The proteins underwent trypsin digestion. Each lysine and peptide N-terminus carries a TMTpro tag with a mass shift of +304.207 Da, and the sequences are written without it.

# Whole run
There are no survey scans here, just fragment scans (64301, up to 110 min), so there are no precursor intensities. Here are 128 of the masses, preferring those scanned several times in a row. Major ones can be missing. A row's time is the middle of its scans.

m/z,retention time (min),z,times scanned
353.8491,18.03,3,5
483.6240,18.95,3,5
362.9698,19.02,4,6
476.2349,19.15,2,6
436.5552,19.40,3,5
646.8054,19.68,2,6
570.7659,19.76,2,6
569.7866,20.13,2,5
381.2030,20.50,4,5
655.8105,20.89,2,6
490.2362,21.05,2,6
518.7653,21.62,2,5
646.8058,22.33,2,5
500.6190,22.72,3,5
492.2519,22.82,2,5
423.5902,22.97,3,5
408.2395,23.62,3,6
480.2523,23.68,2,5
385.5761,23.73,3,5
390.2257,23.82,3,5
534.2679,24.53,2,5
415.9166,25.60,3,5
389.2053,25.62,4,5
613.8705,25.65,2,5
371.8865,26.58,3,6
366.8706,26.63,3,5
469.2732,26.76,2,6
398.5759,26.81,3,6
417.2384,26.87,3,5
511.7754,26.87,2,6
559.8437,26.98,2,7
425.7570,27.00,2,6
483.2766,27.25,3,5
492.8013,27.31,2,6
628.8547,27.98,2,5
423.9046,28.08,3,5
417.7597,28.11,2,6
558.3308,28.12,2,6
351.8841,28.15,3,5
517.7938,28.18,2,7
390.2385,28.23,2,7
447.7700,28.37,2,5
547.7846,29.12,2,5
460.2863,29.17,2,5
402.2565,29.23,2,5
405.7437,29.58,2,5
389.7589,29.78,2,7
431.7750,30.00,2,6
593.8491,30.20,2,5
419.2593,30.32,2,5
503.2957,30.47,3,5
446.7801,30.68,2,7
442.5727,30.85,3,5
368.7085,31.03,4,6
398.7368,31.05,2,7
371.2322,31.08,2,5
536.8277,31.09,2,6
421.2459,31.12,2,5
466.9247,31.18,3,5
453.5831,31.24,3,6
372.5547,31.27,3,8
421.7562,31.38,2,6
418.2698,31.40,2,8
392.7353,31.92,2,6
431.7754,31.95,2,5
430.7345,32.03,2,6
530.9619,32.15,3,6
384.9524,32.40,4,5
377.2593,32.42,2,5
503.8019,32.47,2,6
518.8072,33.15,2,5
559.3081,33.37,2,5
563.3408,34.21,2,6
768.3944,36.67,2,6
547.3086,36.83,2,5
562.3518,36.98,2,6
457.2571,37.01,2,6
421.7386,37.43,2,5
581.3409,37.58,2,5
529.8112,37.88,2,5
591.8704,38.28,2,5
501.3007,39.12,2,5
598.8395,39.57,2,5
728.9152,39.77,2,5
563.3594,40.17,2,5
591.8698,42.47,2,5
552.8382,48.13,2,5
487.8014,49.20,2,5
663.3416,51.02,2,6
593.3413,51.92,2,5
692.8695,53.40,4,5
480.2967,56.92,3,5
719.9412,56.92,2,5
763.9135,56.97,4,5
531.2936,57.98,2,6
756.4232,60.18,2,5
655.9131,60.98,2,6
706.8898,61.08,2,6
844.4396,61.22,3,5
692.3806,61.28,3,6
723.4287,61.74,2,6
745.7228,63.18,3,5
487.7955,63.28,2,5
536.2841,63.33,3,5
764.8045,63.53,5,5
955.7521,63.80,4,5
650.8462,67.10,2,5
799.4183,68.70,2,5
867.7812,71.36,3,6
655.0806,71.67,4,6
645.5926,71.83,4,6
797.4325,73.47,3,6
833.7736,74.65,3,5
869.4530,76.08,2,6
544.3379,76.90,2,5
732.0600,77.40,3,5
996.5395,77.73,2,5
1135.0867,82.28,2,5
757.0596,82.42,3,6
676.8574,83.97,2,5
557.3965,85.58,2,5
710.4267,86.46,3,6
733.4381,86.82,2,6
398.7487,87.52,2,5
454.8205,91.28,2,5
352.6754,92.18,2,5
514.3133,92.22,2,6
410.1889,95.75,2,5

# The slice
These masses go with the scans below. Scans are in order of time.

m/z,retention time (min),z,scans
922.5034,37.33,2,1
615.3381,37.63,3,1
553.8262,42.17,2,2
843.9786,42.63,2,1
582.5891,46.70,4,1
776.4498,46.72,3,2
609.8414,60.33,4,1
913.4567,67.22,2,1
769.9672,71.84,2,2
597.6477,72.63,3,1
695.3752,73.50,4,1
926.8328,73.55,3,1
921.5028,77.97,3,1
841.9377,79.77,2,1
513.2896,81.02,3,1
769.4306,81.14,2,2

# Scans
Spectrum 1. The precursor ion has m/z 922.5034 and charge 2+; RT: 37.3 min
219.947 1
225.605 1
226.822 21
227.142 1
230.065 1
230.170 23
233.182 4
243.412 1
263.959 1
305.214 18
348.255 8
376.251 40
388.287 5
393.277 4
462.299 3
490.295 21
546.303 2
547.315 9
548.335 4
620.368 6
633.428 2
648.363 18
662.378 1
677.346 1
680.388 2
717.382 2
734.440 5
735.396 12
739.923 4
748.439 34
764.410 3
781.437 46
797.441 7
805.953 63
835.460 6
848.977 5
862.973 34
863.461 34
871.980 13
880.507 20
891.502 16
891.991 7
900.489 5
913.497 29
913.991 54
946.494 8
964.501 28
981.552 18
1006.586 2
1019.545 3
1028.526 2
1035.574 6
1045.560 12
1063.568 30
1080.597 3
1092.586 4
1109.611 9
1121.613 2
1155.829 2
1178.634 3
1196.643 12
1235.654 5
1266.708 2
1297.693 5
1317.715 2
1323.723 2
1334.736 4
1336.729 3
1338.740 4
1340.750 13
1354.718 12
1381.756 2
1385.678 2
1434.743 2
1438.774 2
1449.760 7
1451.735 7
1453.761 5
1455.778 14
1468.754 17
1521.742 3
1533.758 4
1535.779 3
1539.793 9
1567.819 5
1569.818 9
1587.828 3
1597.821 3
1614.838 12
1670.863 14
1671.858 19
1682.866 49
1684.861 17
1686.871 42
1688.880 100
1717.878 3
Candidate sequences:
#1 ANGTSQTVKDNT [99%]
Fragment matches:
whole tag 305.214
a1 348.255
b1 376.251
a2 462.299
b2 490.295
y7-18^2+ 546.303
b3 547.315
internal KD 548.335
a4 620.368
internal TVK 633.428
b4 648.363
internal KDN 662.378
b5-18 717.382
b5 735.396
b9-17^2+ 739.923
b9^2+ 748.439
y4-17 764.410
y4 781.437
b10-17^2+ 797.441
b10^2+ 805.953
a6 835.460
b11^2+ 862.973
b6 863.461
y5 880.507
prec-18^2+ 913.497
prec-17^2+ 913.991
b7-18 946.494
b7 964.501
y6 981.552
a8 1035.574
b8-18 1045.560
b8 1063.568
y7-17 1092.586
y7 1109.611
y8-18 1178.634
y8 1196.643
y9 1297.693
y10 1354.718
y11-17 1451.735
y11 1468.754

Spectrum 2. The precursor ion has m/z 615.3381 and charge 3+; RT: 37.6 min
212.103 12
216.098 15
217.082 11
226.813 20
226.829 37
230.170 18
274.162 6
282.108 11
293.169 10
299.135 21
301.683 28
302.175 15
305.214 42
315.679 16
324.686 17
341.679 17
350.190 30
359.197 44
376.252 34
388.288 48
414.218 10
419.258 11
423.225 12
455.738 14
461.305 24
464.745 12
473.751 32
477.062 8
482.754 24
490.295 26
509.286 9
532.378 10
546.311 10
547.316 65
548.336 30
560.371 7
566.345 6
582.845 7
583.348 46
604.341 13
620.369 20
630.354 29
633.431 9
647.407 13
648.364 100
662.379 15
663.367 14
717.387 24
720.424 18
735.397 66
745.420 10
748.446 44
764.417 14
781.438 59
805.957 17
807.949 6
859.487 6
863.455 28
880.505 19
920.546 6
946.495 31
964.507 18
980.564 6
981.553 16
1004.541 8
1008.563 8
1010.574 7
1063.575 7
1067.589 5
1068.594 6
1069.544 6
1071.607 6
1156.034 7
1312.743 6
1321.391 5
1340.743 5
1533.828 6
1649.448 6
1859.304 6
Same neutral mass as scan 1, in a different charge state and at about the same time. The peaks in common include that scan's b6, b7, b8, b9^2+, b10^2+, y4, y5 and y6.
Candidate sequences:
#1 ANGTSQTVKDNT [99%]
Fragment matches:
y2-18 216.098
y2-17 217.082
whole tag 305.214
b1 376.252
b2 490.295
internal VK 532.378
b3 547.316
internal KD 548.336
a4 620.369
b4-18 630.354
internal VKD 647.407
b4 648.364
internal KDN 662.379
b5-18 717.387
b5 735.397
b9^2+ 748.446
y4-17 764.417
y4 781.438
b10^2+ 805.957
b6 863.455
y5 880.505
b7-18 946.495
b7 964.507
y6 981.553
b8 1063.575

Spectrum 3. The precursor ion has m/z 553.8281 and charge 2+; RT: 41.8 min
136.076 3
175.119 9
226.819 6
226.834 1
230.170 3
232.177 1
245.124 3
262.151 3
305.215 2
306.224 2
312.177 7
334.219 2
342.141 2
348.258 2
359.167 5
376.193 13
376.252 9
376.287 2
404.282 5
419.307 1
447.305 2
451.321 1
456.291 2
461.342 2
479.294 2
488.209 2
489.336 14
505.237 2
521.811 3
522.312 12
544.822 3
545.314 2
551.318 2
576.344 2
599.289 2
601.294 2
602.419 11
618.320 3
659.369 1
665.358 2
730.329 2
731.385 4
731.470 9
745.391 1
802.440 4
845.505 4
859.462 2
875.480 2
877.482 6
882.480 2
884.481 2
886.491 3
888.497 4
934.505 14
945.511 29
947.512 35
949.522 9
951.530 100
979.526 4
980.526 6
Candidate sequences:
#1 AIIENSR [99%]
Fragment matches:
y1 175.119
y2-17 245.124
y2 262.151
whole tag 305.215
a1 348.258
y3-17 359.167
y3 376.193
b1 376.252
a2 461.342
y4-17 488.209
b2 489.336
y4 505.237
prec-18^2+ 544.822
prec-17^2+ 545.314
y5-17 601.294
b3 602.419
y5 618.320
b5 845.505

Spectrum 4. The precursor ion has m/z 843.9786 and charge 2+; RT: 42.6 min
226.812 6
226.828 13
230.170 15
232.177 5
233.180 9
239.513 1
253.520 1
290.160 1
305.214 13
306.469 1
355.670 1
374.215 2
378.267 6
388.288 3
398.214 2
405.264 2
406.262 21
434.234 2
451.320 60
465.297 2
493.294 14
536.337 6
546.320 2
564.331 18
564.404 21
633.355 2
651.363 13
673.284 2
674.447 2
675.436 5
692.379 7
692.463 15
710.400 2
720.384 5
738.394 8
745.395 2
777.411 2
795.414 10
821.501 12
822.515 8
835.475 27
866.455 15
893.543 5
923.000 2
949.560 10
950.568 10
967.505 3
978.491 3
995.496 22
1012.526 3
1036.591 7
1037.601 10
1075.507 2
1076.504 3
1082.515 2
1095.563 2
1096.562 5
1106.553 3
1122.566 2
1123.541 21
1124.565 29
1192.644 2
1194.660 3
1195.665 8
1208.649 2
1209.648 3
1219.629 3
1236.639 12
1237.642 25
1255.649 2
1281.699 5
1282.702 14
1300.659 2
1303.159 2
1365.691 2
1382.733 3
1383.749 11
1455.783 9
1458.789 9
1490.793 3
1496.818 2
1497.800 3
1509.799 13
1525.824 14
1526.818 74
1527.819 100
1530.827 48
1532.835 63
Candidate sequences:
#1 TSASSGAEQIK [99%]
Fragment matches:
whole tag 305.214
a1 378.267
b1 406.262
y1 451.320
a2 465.297
b2 493.294
a3 536.337
b3-18 546.320
b3 564.331
y2 564.404
b4-18 633.355
b4 651.363
y3-18 674.447
y3-17 675.436
y3 692.463
a5 710.400
b5-18 720.384
b5 738.394
b6-18 777.411
b6 795.414
y4 821.501
b7 866.455
y6 949.560
y6 isotope 950.568
a8 967.505
b8 995.496
y7 1036.591
y9 1194.660
a10 1208.649
a10 isotope 1209.648
b10 1236.639
y10 1281.699

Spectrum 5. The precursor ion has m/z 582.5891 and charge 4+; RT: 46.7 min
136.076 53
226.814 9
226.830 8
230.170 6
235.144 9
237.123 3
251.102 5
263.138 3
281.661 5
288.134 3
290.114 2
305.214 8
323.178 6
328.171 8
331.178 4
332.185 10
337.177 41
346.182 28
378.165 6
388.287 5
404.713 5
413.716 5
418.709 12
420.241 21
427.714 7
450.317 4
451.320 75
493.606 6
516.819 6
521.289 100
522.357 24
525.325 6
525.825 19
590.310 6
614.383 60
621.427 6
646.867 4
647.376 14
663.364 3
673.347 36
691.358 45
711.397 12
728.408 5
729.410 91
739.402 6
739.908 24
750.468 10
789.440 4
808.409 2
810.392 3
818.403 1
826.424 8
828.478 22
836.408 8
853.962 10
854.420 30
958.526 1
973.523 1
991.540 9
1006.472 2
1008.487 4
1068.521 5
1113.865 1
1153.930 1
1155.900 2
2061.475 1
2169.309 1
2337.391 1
Candidate sequences:
#1 SEPKDQQGVEVAK [99%]
Fragment matches:
whole tag 305.214
y1 451.320
b4-18^2+ 516.819
b2 521.289
y2 522.357
b4^2+ 525.825
y3 621.427
b7^2+ 711.397
b8^2+ 739.908
y4 750.468
b9^2+ 789.440
b10^2+ 853.962
internal PKDQQG 958.526

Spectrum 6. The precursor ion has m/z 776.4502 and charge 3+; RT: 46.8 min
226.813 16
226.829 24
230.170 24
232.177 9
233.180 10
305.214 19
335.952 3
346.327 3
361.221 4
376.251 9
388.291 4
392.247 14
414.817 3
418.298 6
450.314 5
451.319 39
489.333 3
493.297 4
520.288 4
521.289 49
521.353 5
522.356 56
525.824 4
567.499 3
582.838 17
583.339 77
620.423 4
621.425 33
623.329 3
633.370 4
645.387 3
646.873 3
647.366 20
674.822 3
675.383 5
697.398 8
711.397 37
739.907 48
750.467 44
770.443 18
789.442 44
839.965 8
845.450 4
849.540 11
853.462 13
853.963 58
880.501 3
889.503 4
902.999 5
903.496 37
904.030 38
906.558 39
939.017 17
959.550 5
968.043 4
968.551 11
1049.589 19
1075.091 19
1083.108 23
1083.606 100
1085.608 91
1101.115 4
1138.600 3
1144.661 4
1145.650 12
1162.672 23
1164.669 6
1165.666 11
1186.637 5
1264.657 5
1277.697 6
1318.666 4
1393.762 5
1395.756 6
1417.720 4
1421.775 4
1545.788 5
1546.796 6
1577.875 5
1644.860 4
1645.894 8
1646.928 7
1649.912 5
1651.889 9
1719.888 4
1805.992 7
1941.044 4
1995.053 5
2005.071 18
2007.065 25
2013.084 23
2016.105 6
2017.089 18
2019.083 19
The same neutral mass as scan 5, in a different charge state and at about the same time. Recurring here: scan 5's b7^2+, b8^2+, b9^2+, b10^2+, y1, y2, y3 and y4.
Candidate sequences:
#1 SEPKDQQGVEVAK [99%]
Fragment matches:
whole tag 305.214
b1 392.247
y1 451.319
a2 493.297
b2 521.289
y2 522.356
b4^2+ 525.824
b5^2+ 583.339
y3 621.425
internal PKD 645.387
b6^2+ 647.366
b7^2+ 711.397
b8^2+ 739.907
y4 750.467
prec-18^3+ 770.443
b9^2+ 789.442
b10-17^2+ 845.450
y5 849.540
b10^2+ 853.963
b11^2+ 903.496
y11^2+ 904.030
y6 906.558
b12^2+ 939.017
y12-18^2+ 959.550
y12^2+ 968.551
y8-18 1144.661
y8-17 1145.650
y8 1162.672
b5 1165.666
y9 1277.697
b7 1421.775
b9 1577.875
b11 1805.992

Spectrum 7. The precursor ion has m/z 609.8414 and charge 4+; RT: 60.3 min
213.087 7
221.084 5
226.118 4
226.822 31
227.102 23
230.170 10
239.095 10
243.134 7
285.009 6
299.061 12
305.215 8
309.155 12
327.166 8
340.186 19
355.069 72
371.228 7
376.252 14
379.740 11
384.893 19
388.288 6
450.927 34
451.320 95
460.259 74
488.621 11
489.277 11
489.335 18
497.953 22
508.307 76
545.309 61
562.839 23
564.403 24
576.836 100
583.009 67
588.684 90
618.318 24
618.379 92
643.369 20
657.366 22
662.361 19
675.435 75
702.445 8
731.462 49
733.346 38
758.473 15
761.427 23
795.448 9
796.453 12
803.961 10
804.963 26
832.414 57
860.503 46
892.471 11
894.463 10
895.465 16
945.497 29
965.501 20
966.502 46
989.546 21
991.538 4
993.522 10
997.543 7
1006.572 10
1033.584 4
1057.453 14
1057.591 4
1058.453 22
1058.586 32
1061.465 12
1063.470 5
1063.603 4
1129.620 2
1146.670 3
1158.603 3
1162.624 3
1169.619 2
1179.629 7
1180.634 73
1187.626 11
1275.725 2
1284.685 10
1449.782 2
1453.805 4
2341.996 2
Candidate sequences:
#1 KYDHPELIVDESNLR [99%]
Fragment matches:
whole tag 305.215
internal PEL 340.186
b4^3+ 384.893
b6^3+ 460.259
y4 489.277
b7^3+ 497.953
b3^2+ 508.307
b4^2+ 576.836
y5 618.318
y6 733.346
y7 832.414
y8 945.497
y9 1058.586
y10-18 1169.619
y10 1187.626
y11 1284.685

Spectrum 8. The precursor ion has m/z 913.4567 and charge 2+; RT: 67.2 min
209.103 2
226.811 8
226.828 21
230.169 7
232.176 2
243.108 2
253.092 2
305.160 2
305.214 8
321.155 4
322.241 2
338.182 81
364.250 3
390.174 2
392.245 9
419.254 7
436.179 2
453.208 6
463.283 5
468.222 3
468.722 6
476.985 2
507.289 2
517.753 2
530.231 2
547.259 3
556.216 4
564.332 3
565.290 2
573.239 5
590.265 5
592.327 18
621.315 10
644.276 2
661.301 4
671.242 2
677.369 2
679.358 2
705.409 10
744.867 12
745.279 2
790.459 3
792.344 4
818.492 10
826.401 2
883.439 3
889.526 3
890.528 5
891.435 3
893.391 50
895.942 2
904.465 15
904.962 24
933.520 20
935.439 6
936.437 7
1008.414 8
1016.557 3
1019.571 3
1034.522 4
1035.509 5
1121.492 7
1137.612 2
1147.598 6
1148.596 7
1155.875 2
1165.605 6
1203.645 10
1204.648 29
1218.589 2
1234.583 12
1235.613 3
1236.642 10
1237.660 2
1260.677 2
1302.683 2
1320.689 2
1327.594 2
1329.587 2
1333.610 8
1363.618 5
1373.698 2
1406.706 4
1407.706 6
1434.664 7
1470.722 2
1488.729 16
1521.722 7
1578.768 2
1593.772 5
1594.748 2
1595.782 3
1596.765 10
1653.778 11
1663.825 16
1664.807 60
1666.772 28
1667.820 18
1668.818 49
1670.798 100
Candidate sequences:
#1 SAELLDTMAHDYR [99%]
Fragment matches:
whole tag 305.214
y2-17 321.155
y2 338.182
a1 364.250
b1 392.245
y3-17 436.179
y3 453.208
b2 463.283
a3 564.332
y4-17 573.239
y4 590.265
b3 592.327
y5-17 644.276
y5 661.301
b4 705.409
b11^2+ 744.867
y6 792.344
b5 818.492
b12^2+ 826.401
y7 893.391
b6 933.520
y8 1008.414
b7-18 1016.557
y9 1121.492
a8 1137.612
b8-18 1147.598
b8-18 isotope 1148.596
b8 1165.605
y10 1234.583
b9 1236.642
y11 1363.618
b10 1373.698
y12 1434.664
b11-18 1470.722
b11 1488.729
Probably mixed in: NSDGQEVLLNQFR [z=2] - b3 621.315, y5 677.369, y6 790.459, y7 889.526, b6 935.439, y10 1203.645, b9 1260.677

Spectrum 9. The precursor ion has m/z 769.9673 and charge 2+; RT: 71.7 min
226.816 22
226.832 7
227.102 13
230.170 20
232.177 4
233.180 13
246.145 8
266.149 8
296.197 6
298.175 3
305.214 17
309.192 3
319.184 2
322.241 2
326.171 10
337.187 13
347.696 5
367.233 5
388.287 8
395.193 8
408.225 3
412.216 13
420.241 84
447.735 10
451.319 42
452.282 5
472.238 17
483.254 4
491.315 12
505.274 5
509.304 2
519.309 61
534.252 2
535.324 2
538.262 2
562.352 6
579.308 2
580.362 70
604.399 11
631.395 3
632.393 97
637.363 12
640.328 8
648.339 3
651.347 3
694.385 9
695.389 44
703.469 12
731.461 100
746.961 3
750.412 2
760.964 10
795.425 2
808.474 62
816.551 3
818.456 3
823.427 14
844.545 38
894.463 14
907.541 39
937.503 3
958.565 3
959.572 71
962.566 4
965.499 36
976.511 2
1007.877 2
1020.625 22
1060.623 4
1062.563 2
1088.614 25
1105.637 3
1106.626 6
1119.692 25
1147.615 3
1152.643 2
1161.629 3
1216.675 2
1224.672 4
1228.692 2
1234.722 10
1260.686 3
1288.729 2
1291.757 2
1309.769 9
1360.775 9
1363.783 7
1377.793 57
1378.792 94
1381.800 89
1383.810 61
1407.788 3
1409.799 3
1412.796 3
Candidate sequences:
#1 DVLVLDEK [99%]
Fragment matches:
whole tag 305.214
b1 420.241
y1 451.319
a2 491.315
b2 519.309
y2-18 562.352
y2 580.362
a3 604.399
b3 632.393
y3 695.389
a4 703.469
b4 731.461
prec-18^2+ 760.964
y4 808.474
a5 816.551
b5 844.545
y5 907.541
b6 959.572
y6 1020.625
a7 1060.623
b7 1088.614
y7 1119.692

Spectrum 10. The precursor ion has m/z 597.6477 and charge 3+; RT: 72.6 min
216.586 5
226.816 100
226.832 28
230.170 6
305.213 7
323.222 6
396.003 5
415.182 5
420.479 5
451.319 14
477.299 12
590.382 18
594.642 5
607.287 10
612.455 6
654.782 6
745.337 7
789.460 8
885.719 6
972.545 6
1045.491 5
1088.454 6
Candidate sequences: not identified

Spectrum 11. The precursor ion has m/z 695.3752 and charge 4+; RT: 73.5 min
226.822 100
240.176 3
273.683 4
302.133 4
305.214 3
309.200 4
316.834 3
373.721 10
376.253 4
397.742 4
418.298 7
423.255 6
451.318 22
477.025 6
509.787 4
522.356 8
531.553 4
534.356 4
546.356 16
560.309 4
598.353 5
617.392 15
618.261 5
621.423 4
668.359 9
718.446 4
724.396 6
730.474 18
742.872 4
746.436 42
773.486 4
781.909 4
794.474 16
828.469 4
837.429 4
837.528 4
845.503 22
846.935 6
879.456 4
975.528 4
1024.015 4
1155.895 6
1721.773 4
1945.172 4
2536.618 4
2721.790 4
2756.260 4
Candidate sequences:
#1 LQAEVLEEDLNTTSHPVM(+15.99)K [99%]
Fragment matches:
whole tag 305.214
y4^2+ 397.742
b1 418.298
y1 451.318
y6^2+ 509.787
y2-64 534.356
b2 546.356
y7^2+ 560.309
y2 598.353
b3 617.392
y10^2+ 724.396
y4-64 730.474
b4 746.436
y11^2+ 781.909
y4 794.474
b5-17 828.469
y12-18^2+ 837.429
b5 845.503

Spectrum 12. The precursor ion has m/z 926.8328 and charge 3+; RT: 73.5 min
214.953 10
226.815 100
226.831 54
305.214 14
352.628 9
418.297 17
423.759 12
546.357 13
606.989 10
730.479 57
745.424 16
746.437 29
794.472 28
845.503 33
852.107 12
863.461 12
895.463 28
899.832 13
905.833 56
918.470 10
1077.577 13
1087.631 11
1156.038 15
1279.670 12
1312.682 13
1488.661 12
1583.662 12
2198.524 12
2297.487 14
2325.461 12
Same neutral mass as scan 11, at another charge and at about the same time. Recurring here: scan 11's b1, b2, b4, b5 and y4.
Candidate sequences:
#1 LQAEVLEEDLNTTSHPVM(+15.99)K [90%]
Fragment matches:
whole tag 305.214
b1 418.297
b2 546.357
y4-64 730.479
b4 746.437
y4 794.472
b5 845.503
b7 1087.631

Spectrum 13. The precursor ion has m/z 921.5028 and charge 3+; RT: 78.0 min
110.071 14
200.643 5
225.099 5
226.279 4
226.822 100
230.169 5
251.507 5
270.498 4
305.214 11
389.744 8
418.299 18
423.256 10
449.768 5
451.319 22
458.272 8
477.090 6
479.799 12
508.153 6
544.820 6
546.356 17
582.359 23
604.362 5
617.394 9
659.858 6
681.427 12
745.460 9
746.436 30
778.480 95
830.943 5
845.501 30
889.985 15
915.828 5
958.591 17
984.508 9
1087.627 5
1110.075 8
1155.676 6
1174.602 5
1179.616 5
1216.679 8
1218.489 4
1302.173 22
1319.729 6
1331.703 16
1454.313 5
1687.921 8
Compared with scan 11, the neutral mass is about 15.99 Da lighter. The peaks in common include that scan's b1, b2, b3, b4, b5 and y1. Moved by the same mass, divided by the ion's charge: scan 11's y2 to 582.359, y4 to 778.480, y4^2+ to 389.744.
Candidate sequences:
#1 LQAEVLEEDLNTTSHPVMK [99%]
Fragment matches:
imm. H 110.071
internal SH 225.099
whole tag 305.214
y4^2+ 389.744
b1 418.299
y1 451.319
y5^2+ 458.272
b2 546.356
y2 582.359
b3 617.394
y9^2+ 659.858
y3 681.427
b4 746.436
y4 778.480
b5 845.501
prec-17^3+ 915.828
b6 958.591
b7 1087.627
b8 1216.679
b9 1331.703

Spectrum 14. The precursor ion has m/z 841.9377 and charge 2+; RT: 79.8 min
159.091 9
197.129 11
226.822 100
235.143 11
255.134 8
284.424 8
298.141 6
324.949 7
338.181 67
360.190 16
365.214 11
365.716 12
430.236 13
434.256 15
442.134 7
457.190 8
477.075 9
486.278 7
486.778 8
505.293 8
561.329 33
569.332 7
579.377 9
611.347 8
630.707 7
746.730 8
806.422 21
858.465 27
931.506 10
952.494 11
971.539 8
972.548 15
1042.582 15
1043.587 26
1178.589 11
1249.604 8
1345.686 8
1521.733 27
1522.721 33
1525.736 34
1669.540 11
Candidate sequences:
#1 EAPESLLWDYR [75%]
Fragment matches:
imm. W 159.091
internal APE 298.141
y2 338.181
b1 434.256
b2 505.293
b6 931.506
y7 952.494
y9 1178.589
y10 1249.604
b9 1345.686

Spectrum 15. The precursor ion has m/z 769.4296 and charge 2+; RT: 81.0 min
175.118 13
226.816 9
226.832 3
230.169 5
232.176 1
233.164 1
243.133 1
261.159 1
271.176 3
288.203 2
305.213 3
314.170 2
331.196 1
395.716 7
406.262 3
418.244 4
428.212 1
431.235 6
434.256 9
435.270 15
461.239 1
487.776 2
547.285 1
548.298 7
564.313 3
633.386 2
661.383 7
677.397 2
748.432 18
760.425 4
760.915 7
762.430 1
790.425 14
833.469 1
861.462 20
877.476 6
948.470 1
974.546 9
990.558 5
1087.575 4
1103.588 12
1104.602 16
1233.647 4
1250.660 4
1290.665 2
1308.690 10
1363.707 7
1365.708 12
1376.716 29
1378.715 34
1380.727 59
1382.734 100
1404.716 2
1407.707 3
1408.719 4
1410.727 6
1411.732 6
Candidate sequences:
#1 ENLEAIEFLR [99%]
Fragment matches:
y1 175.118
y2-17 271.176
y2 288.203
whole tag 305.213
internal LEA 314.170
a1 406.262
y3-17 418.244
internal NLEA 428.212
b1 434.256
y3 435.270
internal AIEF 461.239
y4-17 547.285
b2 548.298
y4 564.313
a3 633.386
b3 661.383
y5 677.397
y6 748.432
prec-18^2+ 760.425
prec-17^2+ 760.915
a4 762.430
b4 790.425
a5 833.469
b5 861.462
y7 877.476
b6 974.546
y8 990.558
y9-17 1087.575
b7 1103.588
y9 1104.602
b8 1250.660

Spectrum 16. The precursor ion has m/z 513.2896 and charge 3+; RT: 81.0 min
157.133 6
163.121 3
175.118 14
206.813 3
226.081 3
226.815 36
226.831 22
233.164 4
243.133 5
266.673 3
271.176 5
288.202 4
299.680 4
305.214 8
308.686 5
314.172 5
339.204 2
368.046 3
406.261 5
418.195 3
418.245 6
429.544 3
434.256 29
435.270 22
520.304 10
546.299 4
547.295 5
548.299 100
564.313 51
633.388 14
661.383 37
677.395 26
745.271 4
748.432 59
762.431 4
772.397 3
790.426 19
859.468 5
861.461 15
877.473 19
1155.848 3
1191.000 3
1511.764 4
Same neutral mass as scan 15, in a different charge state and at about the same time. Recurring here: that scan's b5, y1, y2, y3, y4, y5, y6 and y7.
Candidate sequences:
#1 ENLEAIEFLR [99%]
Fragment matches:
y1 175.118
internal LE 243.133
y2-17 271.176
y2 288.202
whole tag 305.214
internal LEA 314.172
y5^2+ 339.204
a1 406.261
y3-17 418.245
b1 434.256
y3 435.270
a2 520.304
y4-18 546.299
b2 548.299
y4 564.313
a3 633.388
b3 661.383
y5 677.395
y6 748.432
a4 762.431
b4 790.426
y7-18 859.468
b5 861.461
y7 877.473

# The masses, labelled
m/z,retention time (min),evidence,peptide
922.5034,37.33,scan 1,ANGTSQTVKDNT
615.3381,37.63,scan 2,ANGTSQTVKDNT
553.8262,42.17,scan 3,AIIENSR
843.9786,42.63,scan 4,TSASSGAEQIK
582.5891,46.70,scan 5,SEPKDQQGVEVAK
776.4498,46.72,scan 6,SEPKDQQGVEVAK
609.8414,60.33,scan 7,KYDHPELIVDESNLR
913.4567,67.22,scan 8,SAELLDTMAHDYR
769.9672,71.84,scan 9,DVLVLDEK
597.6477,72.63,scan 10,unassigned
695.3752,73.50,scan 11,LQAEVLEEDLNTTSHPVM(+15.99)K
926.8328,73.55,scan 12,LQAEVLEEDLNTTSHPVM(+15.99)K
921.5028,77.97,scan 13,LQAEVLEEDLNTTSHPVMK
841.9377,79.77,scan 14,EAPESLLWDYR (uncertain)
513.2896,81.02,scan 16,ENLEAIEFLR
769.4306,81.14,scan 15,ENLEAIEFLR